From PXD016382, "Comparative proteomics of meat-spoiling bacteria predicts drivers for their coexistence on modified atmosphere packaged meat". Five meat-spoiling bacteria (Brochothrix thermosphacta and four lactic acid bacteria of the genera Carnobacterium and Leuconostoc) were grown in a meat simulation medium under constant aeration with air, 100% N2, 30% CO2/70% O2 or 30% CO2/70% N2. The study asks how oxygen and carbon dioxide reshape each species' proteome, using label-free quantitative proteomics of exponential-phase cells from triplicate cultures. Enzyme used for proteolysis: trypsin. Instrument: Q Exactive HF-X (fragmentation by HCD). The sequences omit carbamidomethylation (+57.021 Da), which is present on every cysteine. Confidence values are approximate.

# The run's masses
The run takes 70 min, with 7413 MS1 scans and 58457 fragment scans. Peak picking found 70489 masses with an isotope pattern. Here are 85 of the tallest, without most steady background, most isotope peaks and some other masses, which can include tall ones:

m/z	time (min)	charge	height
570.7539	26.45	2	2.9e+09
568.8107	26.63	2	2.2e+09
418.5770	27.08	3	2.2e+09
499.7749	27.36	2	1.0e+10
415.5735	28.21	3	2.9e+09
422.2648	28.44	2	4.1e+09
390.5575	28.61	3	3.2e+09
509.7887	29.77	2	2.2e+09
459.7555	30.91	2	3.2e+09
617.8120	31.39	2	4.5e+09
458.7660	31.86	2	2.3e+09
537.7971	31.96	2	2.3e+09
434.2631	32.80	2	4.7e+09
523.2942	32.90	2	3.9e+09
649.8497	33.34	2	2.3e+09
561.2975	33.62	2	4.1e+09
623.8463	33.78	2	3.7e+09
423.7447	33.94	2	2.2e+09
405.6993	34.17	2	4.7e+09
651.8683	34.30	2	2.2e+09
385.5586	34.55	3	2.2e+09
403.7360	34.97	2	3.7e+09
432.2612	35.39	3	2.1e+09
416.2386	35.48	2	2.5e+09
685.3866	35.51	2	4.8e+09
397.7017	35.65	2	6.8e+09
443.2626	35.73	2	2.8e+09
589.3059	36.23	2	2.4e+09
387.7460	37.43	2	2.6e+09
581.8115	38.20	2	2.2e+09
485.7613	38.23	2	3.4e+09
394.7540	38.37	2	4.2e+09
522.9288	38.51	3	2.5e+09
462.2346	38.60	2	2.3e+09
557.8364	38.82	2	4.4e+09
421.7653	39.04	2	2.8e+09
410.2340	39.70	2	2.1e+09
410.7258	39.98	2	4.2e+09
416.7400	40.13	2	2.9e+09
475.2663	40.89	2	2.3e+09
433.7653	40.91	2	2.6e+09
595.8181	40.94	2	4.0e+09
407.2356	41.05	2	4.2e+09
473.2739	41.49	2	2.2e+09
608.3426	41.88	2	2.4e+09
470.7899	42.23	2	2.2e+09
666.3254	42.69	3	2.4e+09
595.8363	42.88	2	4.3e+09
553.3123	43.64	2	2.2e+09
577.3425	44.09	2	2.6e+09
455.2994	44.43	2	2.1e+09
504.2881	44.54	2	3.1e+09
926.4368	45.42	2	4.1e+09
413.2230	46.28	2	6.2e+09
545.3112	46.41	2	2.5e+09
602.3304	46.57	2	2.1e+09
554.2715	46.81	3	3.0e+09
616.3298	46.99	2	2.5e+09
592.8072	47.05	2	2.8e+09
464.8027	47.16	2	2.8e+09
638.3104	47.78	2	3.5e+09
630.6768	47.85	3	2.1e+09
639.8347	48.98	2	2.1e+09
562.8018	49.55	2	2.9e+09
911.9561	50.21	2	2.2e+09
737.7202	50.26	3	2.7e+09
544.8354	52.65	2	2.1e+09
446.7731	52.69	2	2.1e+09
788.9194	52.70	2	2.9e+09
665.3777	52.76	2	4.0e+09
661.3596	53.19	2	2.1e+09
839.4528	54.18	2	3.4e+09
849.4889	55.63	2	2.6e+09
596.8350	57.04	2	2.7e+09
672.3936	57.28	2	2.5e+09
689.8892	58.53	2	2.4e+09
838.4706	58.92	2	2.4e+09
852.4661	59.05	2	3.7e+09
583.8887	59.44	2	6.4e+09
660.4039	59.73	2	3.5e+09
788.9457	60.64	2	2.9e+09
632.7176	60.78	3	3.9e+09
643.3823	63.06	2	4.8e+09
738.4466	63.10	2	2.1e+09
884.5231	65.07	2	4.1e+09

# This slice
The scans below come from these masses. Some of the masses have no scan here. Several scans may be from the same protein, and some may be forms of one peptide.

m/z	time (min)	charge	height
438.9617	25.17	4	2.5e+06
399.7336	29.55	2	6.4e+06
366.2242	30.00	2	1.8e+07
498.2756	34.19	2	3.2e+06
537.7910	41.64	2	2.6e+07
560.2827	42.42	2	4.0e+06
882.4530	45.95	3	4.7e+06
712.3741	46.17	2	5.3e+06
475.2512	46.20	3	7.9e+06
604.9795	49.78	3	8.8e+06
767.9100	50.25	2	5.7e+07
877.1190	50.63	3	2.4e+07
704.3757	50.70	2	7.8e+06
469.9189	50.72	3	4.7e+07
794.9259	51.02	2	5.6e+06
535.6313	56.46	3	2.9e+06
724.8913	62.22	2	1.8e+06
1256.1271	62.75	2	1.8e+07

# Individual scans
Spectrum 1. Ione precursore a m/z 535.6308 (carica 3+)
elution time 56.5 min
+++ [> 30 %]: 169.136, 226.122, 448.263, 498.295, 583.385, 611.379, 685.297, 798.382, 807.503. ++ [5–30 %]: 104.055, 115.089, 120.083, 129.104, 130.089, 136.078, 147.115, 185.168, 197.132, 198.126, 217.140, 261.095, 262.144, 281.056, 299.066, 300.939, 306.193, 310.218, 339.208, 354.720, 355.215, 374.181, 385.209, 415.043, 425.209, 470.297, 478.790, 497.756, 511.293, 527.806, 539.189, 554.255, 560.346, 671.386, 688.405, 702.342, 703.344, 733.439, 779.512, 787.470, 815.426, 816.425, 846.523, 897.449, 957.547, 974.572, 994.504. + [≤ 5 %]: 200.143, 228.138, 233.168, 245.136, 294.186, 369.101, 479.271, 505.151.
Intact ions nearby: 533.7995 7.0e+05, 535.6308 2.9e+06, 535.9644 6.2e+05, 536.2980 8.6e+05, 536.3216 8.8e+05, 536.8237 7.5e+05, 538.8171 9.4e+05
Assigned peaks:
Imm-M	104.055
y1-H2O	129.104
y1-NH3	130.089
Imm-Y	136.078
y1	147.115
internal-PV-CO	169.136
internal-PV	197.132
internal-ML-CO	217.140
internal-ML	245.136
internal-ME	261.095
y2	262.144
b5^2	306.193
internal-LPV	310.218
b6^2	354.720
internal-IME	374.181
b3	385.209
y3	425.209
a4	470.297
y8^2	497.756
b4	498.295
internal-MEYD	539.189
y4	554.255
a5	583.385
b5	611.379
y5	685.297
a7	779.512
y6	798.382
b7	807.503
y7	897.449
y8	994.504
Rank 1: RPMLLPVIMEYDK, confident, 99%
Source protein: Ribonuclease J (rnjA, A0A1D2KE14)

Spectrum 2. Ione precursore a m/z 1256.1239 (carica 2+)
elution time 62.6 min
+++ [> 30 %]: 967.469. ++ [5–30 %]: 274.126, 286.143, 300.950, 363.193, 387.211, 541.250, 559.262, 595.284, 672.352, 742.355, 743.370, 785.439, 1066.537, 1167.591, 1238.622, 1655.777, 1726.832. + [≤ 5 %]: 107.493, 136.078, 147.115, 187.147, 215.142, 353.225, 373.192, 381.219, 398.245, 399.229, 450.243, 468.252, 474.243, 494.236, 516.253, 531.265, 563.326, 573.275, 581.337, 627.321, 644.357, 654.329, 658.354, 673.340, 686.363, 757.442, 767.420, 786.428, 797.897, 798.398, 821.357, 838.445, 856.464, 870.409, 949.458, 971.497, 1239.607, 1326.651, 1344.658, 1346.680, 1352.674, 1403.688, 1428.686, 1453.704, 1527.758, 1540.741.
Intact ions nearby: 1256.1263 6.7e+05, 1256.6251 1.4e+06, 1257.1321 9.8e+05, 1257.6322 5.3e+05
Assigned peaks:
y1	147.115
internal-LC	274.126
b3	286.143
y3	363.193
internal-VLC	373.192
b4-H2O	381.219
internal-LCL	387.211
b4	399.229
internal-PQFT	474.243
y4	494.236
a5	531.265
b5-H2O	541.250
b5	559.262
y5	595.284
a6	644.357
b6-H2O	654.329
b6	672.352
y6	742.355
a7	757.442
b7-H2O	767.420
b7	785.439
b8	856.464
y7	870.409
y8-H2O	949.458
y8	967.469
b9	971.497
y9	1066.537
y10	1167.591
y11	1238.622
b13-H2O	1326.651
b13	1344.658
y12	1352.674
b14-NH3	1428.686
y13	1453.704
b15-NH3	1527.758
y14	1540.741
y15	1655.777
y16	1726.832
Rank 1: EGVLCLLADSTNATVPQFTMSEK, confident, 99%
Source protein: Ribonuclease J (rnjA, A0A1D2KE14)

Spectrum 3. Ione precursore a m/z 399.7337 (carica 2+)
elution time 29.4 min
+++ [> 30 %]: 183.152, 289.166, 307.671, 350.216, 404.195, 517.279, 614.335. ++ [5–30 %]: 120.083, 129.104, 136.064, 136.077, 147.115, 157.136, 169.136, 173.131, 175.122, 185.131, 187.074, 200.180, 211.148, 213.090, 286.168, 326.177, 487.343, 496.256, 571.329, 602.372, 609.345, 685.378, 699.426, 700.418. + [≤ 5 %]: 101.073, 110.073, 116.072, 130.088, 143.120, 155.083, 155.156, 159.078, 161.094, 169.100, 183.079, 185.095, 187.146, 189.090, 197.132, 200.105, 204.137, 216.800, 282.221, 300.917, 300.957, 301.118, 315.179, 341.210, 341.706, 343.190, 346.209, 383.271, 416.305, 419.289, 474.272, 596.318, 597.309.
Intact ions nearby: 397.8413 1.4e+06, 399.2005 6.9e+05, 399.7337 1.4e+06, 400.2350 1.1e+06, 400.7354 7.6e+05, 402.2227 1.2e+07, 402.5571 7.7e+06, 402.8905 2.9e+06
Assigned peaks:
a2	157.136
internal-AP	169.100
y1	175.122
internal-PI-CO	183.152
b2	185.131
internal-PI	211.148
y2	289.166
y5^2	307.671
internal-PID	326.177
y6^2	343.190
y3	404.195
y4	517.279
y5-H2O	596.318
y5-NH3	597.309
y5	614.335
y6	685.378
Rank 1: IAPIDNR, confident, 99%
Source protein: MFS transporter (BTBSAS_10181, A0A1D2LE94)

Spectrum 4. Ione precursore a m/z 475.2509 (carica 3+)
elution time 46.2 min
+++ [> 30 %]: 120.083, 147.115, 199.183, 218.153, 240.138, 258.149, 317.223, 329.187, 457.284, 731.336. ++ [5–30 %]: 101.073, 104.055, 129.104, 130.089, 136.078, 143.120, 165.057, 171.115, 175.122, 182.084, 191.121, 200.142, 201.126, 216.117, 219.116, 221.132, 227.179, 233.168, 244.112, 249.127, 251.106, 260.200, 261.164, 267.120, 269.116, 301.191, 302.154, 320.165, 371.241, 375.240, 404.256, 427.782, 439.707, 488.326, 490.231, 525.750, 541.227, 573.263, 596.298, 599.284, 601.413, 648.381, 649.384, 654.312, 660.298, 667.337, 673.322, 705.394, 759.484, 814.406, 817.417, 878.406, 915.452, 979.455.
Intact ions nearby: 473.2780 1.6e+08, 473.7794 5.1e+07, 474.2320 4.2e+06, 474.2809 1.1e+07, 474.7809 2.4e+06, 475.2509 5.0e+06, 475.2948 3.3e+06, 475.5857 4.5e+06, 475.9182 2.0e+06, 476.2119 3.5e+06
Assigned peaks:
Imm-M	104.055
Imm-F	120.083
y1	175.122
a2	199.183
b2	227.179
internal-FAT-H2O	302.154
internal-FAT	320.165
y7^2	439.707
y8^2	490.231
y9^2	525.750
y4	573.263
y5-CH4SO	596.298
y10^2	599.284
y5	660.298
y6-CH4SO	667.337
y6	731.336
y7-CH4SO	814.406
y7	878.406
y8-CH4SO	915.452
y8	979.455
Rank 1: IIFATFASNM(+15.99)HR, confident, 99%
Source protein: Ribonuclease J (rnjA, A0A1D2KE14)

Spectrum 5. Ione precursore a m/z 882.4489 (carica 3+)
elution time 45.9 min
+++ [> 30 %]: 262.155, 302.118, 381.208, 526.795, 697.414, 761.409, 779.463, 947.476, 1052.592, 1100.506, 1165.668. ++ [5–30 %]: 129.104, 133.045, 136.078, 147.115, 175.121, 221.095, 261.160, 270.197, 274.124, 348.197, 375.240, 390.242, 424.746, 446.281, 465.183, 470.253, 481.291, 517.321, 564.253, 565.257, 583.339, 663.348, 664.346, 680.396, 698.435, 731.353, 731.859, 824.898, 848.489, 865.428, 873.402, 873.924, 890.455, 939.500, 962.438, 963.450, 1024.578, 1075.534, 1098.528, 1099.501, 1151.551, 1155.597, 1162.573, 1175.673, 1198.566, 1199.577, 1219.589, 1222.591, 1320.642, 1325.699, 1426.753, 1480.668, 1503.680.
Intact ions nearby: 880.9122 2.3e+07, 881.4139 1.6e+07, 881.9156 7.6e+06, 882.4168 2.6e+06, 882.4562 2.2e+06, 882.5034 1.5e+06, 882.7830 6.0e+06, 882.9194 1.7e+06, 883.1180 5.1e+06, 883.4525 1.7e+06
Assigned peaks:
Imm-C(cam)	133.045
y1	175.121
y2	262.155
b2	270.197
internal-CI	274.124
y3	375.240
y7^2	381.208
y4	446.281
b8^2	470.253
y5	517.321
b9^2	526.795
b10^2	583.339
b11^2	663.348
b6	680.396
y7-CH4SO	697.414
y7	761.409
b7	779.463
y8	890.455
b8	939.500
y9	947.476
y10	1075.534
y12-CH4SO	1155.597
y11	1162.573
b10	1165.668
y12	1219.589
y13	1320.642
b11	1325.699
b12	1426.753
y14	1480.668
Rank 1: RLPANQVCILCTGSQGEPM(+15.99)AALSR, confident, 99%
Source protein: Ribonuclease J (rnjA, A0A1D2KE14)

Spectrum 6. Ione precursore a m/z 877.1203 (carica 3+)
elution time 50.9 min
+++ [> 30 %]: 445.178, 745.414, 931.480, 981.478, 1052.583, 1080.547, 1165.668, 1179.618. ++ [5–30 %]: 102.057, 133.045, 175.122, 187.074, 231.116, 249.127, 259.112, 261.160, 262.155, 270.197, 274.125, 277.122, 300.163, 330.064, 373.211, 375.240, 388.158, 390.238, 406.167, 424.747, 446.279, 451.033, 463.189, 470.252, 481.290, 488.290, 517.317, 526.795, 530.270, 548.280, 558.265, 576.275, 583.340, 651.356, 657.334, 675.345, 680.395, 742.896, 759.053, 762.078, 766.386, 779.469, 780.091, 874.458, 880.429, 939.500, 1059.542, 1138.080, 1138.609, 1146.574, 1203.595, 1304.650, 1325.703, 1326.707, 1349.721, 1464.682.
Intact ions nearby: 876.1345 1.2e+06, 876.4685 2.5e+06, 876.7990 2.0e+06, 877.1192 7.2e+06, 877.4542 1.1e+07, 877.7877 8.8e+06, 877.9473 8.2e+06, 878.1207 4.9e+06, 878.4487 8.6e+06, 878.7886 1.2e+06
Compared with scan 5, this peptide measures about 15.99 Da lighter. The peaks in common include scan 5's b10, b10^2, b11, y1, y2, y3, y4 and y5. Shifted by that mass, divided by the ion's charge: that scan's y7 to 745.414, y7^2 to 373.211, y8 to 874.458, y9 to 931.480, y10 to 1059.542.
Assigned peaks:
Imm-E	102.057
Imm-C(cam)	133.045
y1	175.122
internal-GE	187.074
y2	262.155
b2	270.197
internal-CI	274.125
y7^2	373.211
y3	375.240
b7^2	390.238
y4	446.279
b8^2	470.252
y5	517.317
b9^2	526.795
y10^2	530.270
b10^2	583.340
b6	680.395
y7	745.414
b7	779.469
y8	874.458
y9	931.480
b8	939.500
b9	1052.583
y10	1059.542
y11	1146.574
b10	1165.668
y12	1203.595
y13	1304.650
b11	1325.703
b11+i	1326.707
y14	1464.682
Rank 1: RLPANQVCILCTGSQGEPMAALSR, confident, 99%
Source protein: Ribonuclease J (rnjA, A0A1D2KE14)
Looks chimeric with: EFEGIVVTNDYNLNK, charge 2, m/z 877.95; its peaks: y2 261.160, b2 277.122, b3 406.167, b4 463.189, y4 488.290, b5 576.275, y5 651.356, b6 675.345, y6 766.386, y7 880.429, y8 981.478, y9 1080.547, y10 1179.618, y12 1349.721

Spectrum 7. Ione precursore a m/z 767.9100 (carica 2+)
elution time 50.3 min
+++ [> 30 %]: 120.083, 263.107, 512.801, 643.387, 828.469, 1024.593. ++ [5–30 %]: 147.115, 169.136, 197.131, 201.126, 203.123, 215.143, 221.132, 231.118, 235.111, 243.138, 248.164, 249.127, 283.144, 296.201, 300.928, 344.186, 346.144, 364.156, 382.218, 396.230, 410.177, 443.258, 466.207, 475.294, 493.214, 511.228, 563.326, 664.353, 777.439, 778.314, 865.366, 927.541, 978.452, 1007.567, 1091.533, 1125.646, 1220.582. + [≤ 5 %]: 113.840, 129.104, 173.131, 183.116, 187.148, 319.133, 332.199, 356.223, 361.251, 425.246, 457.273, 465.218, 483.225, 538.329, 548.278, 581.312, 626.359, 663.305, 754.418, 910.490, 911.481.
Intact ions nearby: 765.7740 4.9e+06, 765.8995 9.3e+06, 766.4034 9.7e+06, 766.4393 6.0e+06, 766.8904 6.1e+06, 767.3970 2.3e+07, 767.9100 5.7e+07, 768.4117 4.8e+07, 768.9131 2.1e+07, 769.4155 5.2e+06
Assigned peaks:
Imm-F	120.083
y1-H2O	129.104
y1	147.115
internal-PV-CO	169.136
internal-IT-CO	187.148
internal-PV	197.131
internal-IT	215.143
internal-FT-CO	221.132
internal-FT-H2O	231.118
a2	235.111
y2	248.164
internal-FT	249.127
b2	263.107
internal-GQP	283.144
internal-DFT-H2O	346.144
y3	361.251
internal-DFT	364.156
internal-PANI	396.230
b3	410.177
y4	475.294
b4-H2O	493.214
b4	511.228
y10^2	512.801
y11^2	563.326
y6-NH3	626.359
y6	643.387
y7-NH3	754.418
y8	828.469
y9	927.541
y10-NH3	1007.567
y10	1024.593
y11	1125.646
Rank 1: FDFTPVGQPANITK, confident, 99%
Source protein: Ribonuclease J (rnjA, A0A1D2KE14)
Looks chimeric with: VTIELLSDDTDNAK, charge 2, m/z 767.40; its peaks: b2 201.126, y3 332.199, b4 443.258, y5 548.278, y6 663.305, y8 865.366, y9 978.452, y10 1091.533, y11 1220.582

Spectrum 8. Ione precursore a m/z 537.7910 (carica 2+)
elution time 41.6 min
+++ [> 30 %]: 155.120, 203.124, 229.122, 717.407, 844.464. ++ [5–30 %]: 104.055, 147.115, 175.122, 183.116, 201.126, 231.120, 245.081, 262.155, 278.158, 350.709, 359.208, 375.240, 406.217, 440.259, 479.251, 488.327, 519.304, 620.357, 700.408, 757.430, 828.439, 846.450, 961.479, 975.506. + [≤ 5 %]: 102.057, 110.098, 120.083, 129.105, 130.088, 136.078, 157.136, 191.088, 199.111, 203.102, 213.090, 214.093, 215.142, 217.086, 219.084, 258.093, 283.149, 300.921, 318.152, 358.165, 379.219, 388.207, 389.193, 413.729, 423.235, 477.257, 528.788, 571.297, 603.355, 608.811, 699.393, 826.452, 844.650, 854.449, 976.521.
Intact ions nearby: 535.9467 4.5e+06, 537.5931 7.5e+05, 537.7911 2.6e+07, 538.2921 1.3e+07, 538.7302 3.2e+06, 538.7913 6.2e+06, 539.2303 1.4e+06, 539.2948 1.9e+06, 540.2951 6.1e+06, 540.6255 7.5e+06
Assigned peaks:
Imm-M	104.055
y1	175.122
internal-IS-H2O	183.116
internal-MS-CO	191.088
internal-IS	201.126
a2	203.124
internal-PD	213.090
internal-MS	219.084
b2	231.120
y2	262.155
b3	318.152
y6^2	350.709
y3	375.240
y7^2	379.219
y8-H2O^2	413.729
y9-H2O^2	479.251
y4	488.327
precursor-H2O^2	528.788
y5	603.355
y6	700.408
y7	757.430
y8-H2O	826.452
y8	844.464
y9	975.506
Rank 1: VMSGPDIISR, confident, 99%
Source protein: Ribonuclease J (rnjA, A0A1D2KE14)
Looks chimeric with: IDEPTLQMK, charge 2, m/z 537.79; its peaks: y1 147.115, b2 229.122, y2 278.158, b3 358.165, y3 406.217, y4 519.304, y6 717.407, y7 846.450, y8 961.479

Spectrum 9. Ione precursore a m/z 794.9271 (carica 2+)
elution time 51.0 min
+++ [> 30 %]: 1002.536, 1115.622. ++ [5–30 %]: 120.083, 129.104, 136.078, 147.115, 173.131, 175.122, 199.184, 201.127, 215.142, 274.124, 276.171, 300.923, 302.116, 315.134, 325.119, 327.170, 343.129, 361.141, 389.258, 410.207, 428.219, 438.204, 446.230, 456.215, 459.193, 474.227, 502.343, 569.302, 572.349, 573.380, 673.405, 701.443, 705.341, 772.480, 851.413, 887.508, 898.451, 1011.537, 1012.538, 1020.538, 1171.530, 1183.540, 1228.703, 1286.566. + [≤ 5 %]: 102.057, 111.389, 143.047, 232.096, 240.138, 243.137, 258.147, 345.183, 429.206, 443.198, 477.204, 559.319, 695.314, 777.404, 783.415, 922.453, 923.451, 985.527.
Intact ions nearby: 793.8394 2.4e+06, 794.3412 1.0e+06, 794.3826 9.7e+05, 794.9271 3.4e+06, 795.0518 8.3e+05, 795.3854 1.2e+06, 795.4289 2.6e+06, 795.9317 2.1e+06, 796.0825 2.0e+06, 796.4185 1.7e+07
Assigned peaks:
a1	102.057
internal-SL-CO	173.131
y1	175.122
internal-SL	201.127
internal-IT	215.142
internal-SGS	232.096
internal-GSL-H2O	240.138
internal-GSL	258.147
y2	276.171
internal-DAQ	315.134
b4-H2O	343.129
internal-SGSL	345.183
b4	361.141
y3	389.258
a5	446.230
b5-H2O	456.215
b5	474.227
y4	502.343
b6-H2O	569.302
y5	573.380
y6	701.443
y7	772.480
y8	887.508
y9	1002.536
y10	1115.622
y11	1228.703
Rank 1: ESGSLIN(+0.98)DAQALITR, confident, 99%
Source protein: Ribonuclease J (rnjA, A0A1D2KE14)

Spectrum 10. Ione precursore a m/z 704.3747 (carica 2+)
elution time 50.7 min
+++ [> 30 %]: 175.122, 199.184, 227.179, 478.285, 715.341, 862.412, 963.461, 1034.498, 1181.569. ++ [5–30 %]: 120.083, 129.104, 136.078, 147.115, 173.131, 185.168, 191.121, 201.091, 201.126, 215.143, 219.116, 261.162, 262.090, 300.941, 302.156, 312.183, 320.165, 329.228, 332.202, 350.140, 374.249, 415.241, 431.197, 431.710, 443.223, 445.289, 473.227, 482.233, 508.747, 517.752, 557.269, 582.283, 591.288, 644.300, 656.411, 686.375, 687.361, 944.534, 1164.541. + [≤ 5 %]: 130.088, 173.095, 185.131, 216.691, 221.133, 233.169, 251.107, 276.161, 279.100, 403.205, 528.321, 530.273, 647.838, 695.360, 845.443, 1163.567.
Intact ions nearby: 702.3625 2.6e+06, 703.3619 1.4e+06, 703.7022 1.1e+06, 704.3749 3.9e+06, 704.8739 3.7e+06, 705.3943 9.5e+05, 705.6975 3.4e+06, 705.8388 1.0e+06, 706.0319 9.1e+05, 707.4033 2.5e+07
Against scan 4, this peptide measures about 16.00 Da lighter. The peaks in common include scan 4's b2 and y1. Moved by the same mass, divided by the ion's charge: scan 4's y4 to 557.269, y5 to 644.300, y6 to 715.341, y7 to 862.412, y7^2 to 431.710.
Assigned peaks:
Imm-F	120.083
internal-AT	173.095
y1	175.122
internal-FA-CO	191.121
a2	199.184
internal-FA	219.116
b2	227.179
internal-IF-CO	233.169
internal-IF	261.162
internal-FAT-H2O	302.156
y2	312.183
internal-FAT	320.165
internal-IFA	332.202
b3	374.249
y7^2	431.710
y3	443.223
b4	445.289
y8-H2O^2	473.227
y8^2	482.233
y9-H2O^2	508.747
y9^2	517.752
b5-H2O	528.321
y4	557.269
y10-H2O^2	582.283
y10^2	591.288
y5	644.300
y11^2	647.838
y6	715.341
y7	862.412
y8	963.461
y9	1034.498
y10-H2O	1163.567
y10-NH3	1164.541
y10	1181.569
Rank 1: IIFATFASNMHR, confident, 99%
Source protein: Ribonuclease J (rnjA, A0A1D2KE14)

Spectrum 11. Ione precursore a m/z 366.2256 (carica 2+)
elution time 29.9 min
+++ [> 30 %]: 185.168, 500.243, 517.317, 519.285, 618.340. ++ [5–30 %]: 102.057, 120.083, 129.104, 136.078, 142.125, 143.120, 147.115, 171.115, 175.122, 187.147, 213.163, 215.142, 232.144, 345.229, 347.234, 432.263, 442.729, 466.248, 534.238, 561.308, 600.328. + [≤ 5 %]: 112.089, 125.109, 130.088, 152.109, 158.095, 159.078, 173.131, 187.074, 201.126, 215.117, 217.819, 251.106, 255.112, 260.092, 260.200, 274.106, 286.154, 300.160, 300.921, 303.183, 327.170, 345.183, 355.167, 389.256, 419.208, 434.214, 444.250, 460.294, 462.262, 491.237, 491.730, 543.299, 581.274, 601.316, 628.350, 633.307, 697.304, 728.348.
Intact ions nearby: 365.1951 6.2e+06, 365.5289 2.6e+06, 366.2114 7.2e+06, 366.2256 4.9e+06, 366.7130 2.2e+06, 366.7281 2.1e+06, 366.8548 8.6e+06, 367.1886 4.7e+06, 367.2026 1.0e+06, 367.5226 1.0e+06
Assigned peaks:
y1-H2O	129.104
y1-NH3	130.088
y1	147.115
a2	185.168
b2	213.163
internal-GDS	260.092
y2	260.200
y3	347.234
y4-H2O	444.250
y4	462.262
y5	519.285
Rank 1: IVGDSIK, confident, 99%
Source protein: Ribonuclease J (rnjA, A0A1D2KE14)

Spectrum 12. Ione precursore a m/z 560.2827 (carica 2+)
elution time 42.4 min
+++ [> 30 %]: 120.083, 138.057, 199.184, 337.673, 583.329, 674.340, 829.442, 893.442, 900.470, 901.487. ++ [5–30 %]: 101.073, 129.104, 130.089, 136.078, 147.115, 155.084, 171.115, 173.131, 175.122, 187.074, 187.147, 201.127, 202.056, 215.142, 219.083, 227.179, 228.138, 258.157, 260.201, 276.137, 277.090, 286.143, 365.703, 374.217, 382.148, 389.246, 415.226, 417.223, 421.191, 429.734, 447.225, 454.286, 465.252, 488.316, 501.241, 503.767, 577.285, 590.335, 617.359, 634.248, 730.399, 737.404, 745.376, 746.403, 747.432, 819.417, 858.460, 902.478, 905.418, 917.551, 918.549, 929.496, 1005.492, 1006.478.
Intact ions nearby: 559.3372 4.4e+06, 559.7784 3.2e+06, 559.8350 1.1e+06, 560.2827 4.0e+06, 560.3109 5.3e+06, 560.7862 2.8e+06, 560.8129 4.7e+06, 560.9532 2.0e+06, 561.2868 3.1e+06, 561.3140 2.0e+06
Assigned peaks:
Imm-F	120.083
Imm-Y	136.078
b2-CH4SO	155.084
y1	175.122
b2	219.083
b3	382.148
y6	590.335
y7	737.404
y8	900.470
Rank 1: AM(+15.99)YFSASGLR at M+1, tentative, 50%
Source protein: MFS transporter (BTBSAS_10181, A0A1D2LE94), if the peptide is right

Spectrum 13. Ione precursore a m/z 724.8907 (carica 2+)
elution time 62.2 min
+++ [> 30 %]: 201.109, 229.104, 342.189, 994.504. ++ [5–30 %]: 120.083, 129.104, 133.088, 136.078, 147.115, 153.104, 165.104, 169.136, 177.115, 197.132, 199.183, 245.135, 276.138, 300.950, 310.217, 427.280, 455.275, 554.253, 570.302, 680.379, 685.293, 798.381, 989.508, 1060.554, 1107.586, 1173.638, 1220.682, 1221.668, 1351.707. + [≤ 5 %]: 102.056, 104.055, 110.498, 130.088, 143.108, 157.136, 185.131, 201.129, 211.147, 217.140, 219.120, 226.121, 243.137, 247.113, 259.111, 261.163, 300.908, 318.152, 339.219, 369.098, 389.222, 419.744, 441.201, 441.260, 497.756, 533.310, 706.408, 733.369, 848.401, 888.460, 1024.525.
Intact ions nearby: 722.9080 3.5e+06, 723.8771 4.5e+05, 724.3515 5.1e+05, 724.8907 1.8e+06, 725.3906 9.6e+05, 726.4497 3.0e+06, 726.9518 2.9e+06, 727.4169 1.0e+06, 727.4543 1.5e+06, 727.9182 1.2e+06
Relative to scan 1, this peptide measures about 156.10 Da lighter. Shared peaks include scan 1's y1, y4, y5, y6, y8 and y8^2. Shifted by that mass: scan 1's b3 to 229.104 (b2 here), b4 to 342.189 (b3 here), b5 to 455.275 (b4 here).
Assigned peaks:
Imm-E	102.056
Imm-M	104.055
y1-H2O	129.104
y1-NH3	130.088
Imm-Y	136.078
y1	147.115
internal-PV-CO	169.136
internal-PV	197.132
a2	201.109
internal-LP	211.147
internal-ML-CO	217.140
b2	229.104
internal-ML	245.135
internal-LPV	310.217
b3	342.189
a4	427.280
internal-PVIM	441.260
b4	455.275
y8^2	497.756
y4	554.253
internal-PVIME	570.302
y5	685.293
internal-PVIMEY	733.369
y6	798.381
y8	994.504
y9	1107.586
y10	1220.682
y11	1351.707
Rank 1: PMLLPVIMEYDK, confident, 99%
Source protein: Ribonuclease J (rnjA, A0A1D2KE14)

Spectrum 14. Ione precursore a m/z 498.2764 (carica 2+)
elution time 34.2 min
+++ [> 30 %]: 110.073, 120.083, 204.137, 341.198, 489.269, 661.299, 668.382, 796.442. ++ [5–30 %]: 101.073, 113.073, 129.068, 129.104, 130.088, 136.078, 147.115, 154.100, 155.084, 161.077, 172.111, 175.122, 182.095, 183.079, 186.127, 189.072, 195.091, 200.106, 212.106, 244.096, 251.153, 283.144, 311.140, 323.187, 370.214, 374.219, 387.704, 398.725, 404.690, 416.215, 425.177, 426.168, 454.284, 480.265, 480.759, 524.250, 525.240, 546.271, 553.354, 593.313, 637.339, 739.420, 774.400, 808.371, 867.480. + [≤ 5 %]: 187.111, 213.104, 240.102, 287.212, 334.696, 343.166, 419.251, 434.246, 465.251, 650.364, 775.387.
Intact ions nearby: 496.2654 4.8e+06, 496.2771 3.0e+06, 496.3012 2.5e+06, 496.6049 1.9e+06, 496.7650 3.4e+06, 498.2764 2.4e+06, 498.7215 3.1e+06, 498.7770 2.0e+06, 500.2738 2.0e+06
Assigned peaks:
a1	101.073
Imm-H	110.073
internal-AG	129.068
y1-H2O	129.104
y1-NH3	130.088
y1	147.115
a2	172.111
b2-H2O	182.095
b2-NH3	183.079
y2-H2O	186.127
y2-NH3	187.111
internal-HG	195.091
b2	200.106
y2	204.137
b3-NH3	240.102
internal-GAD	244.096
internal-IH	251.153
b4-NH3	311.140
y3-H2O	323.187
y6^2	334.696
y3	341.198
internal-GADV	343.166
y7^2	370.214
b8-H2O^2	387.704
y8^2	398.725
b9-H2O^2	416.215
b5-NH3	426.168
y9^2	434.246
y4	454.284
internal-DVIH	465.251
precursor-H2O^2	489.269
b6-H2O	524.250
b6-NH3	525.240
y5	553.354
b7-H2O	637.339
y6	668.382
y7	739.420
b8-H2O	774.400
b8-NH3	775.387
y8	796.442
y9	867.480
Rank 1: QAGADVIHGK, confident, 99%
Source protein: Ribonuclease J (rnjA, A0A1D2KE14)

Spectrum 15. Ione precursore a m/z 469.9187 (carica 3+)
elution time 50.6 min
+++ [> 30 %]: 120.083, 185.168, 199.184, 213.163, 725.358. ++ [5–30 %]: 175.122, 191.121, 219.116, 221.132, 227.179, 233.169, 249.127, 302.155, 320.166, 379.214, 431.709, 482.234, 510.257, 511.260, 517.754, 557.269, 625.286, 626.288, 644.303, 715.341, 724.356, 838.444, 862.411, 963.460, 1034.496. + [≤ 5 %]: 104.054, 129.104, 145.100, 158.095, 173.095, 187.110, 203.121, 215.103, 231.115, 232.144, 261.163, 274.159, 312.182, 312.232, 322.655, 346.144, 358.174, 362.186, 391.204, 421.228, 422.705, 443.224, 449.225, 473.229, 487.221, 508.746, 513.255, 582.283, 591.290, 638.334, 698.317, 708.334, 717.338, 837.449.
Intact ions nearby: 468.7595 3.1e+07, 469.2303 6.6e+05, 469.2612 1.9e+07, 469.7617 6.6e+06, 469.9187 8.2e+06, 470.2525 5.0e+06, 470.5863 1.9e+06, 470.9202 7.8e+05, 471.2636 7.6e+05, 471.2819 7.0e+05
The same neutral mass as scan 10, at another charge and at about the same time. Recurring here: scan 10's y6, y7, y7^2, y8, y8^2, y9, y9^2 and y10^2.
Assigned peaks:
Imm-M	104.054
Imm-F	120.083
y1-NH3	158.095
y1	175.122
a2	199.184
b2	227.179
internal-FAT-H2O	302.155
y2	312.182
internal-FAT	320.166
y5^2	322.655
y6^2	358.174
internal-ATFA	391.204
y7-H2O^2	422.705
y7^2	431.709
y3	443.224
y8-H2O^2	473.229
y8^2	482.234
y9-H2O^2	508.746
y9^2	517.754
y4	557.269
y10-H2O^2	582.283
y10^2	591.290
y5-H2O	626.288
y5	644.303
y6-NH3	698.317
y6	715.341
y7	862.411
y8	963.460
y9	1034.496
Rank 1: IIFATFASNMHR, confident, 99%
Source protein: Ribonuclease J (rnjA, A0A1D2KE14)
Looks chimeric with: VIVDMFGR, charge 2, m/z 468.76; its peaks: b2 213.163, y2 232.144, b3 312.232, y3 379.214, y4 510.257, y5 625.286, y6 724.356

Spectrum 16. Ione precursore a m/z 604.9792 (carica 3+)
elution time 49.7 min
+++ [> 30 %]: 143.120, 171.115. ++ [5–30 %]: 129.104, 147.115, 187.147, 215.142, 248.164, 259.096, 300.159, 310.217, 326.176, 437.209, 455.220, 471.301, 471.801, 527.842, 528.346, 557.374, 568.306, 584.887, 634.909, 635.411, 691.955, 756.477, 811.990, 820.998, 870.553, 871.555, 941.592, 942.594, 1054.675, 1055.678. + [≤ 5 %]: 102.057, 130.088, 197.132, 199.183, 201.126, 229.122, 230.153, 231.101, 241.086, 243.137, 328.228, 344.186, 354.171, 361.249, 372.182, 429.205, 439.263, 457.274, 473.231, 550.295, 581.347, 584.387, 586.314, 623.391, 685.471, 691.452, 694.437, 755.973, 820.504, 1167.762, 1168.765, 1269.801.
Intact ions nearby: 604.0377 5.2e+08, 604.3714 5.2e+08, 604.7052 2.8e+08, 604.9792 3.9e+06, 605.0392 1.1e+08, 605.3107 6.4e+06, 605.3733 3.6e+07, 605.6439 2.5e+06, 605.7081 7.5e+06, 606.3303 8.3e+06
Assigned peaks: -
Rank 1: no confident match

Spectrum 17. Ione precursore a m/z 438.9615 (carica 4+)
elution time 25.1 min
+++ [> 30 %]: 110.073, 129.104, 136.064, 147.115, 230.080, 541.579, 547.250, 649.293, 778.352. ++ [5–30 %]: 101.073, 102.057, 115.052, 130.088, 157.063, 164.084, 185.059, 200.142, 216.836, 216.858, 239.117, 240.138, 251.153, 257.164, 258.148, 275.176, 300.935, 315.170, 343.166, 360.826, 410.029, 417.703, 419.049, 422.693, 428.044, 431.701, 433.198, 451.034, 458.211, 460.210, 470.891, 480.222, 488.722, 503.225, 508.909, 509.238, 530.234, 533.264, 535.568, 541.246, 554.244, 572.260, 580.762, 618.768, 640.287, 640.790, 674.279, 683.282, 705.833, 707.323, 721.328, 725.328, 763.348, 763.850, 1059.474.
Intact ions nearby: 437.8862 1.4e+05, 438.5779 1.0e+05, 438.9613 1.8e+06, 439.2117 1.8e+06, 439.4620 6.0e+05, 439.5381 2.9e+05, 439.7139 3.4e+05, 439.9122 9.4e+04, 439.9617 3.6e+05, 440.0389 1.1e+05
Assigned peaks:
Imm-Q	101.073
Imm-E	102.057
Imm-H	110.073
internal-GG	115.052
y1-H2O	129.104
y1-NH3	130.088
y1	147.115
a2	200.142
internal-NN(+0.98)	230.080
internal-HT	239.117
internal-IH	251.153
y2-H2O	257.164
y2-NH3	258.148
y2	275.176
a3	315.170
b3	343.166
y12^3	433.198
y8^2	458.211
y13^3	470.891
y14^3	509.238
y10^2	530.234
y4	533.264
y15^3	547.250
y11^2	580.762
y12-H2O^2	640.287
y12-H2O^2+i	640.790
y12^2	649.293
y13^2	705.833
y6	721.328
y14^2	763.348
y14^2+i	763.850
y7	778.352
y10	1059.474
Rank 1: LNN(+0.98)IHTSGHGGMEEQK, tentative, 55%; alternatively LN(+0.98)NIHTSGHGGMEEQK, tentative, 40%
Source protein: Ribonuclease J (rnjA, A0A1D2KE14)

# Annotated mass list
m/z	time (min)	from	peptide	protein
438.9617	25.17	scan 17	LNN(+0.98)IHTSGHGGMEEQK (site uncertain)	rnjA
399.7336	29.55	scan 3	IAPIDNR	MFS transporter (A0A1D2LE94)
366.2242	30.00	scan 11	IVGDSIK	rnjA
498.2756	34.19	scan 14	QAGADVIHGK	rnjA
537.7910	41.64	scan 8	VMSGPDIISR	rnjA
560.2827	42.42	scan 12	AM(+15.99)YFSASGLR at M+1 (uncertain)	MFS transporter (A0A1D2LE94), if the peptide is right
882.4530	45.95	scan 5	RLPANQVCILCTGSQGEPM(+15.99)AALSR	rnjA
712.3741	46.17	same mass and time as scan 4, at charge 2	IIFATFASNM(+15.99)HR	rnjA
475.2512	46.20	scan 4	IIFATFASNM(+15.99)HR	rnjA
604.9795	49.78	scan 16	unknown	-
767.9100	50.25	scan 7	FDFTPVGQPANITK	rnjA
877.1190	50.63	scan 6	RLPANQVCILCTGSQGEPMAALSR	rnjA
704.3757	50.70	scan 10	IIFATFASNMHR	rnjA
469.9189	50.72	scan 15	IIFATFASNMHR	rnjA
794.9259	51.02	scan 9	ESGSLIN(+0.98)DAQALITR	rnjA
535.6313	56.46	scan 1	RPMLLPVIMEYDK	rnjA
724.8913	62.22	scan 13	PMLLPVIMEYDK	rnjA
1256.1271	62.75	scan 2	EGVLCLLADSTNATVPQFTMSEK	rnjA

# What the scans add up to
- Scans 1, 2, 4, 5, 6, 7, 8, 9, 10, 11, 13, 14, 15 and 17: 11 peptides of Ribonuclease J (rnjA, A0A1D2KE14). These scans cover residues 167-180, 187-216, 226-237, 287-310, 350-375, 480-489, 496-510 and 546-558 of its 558 residues.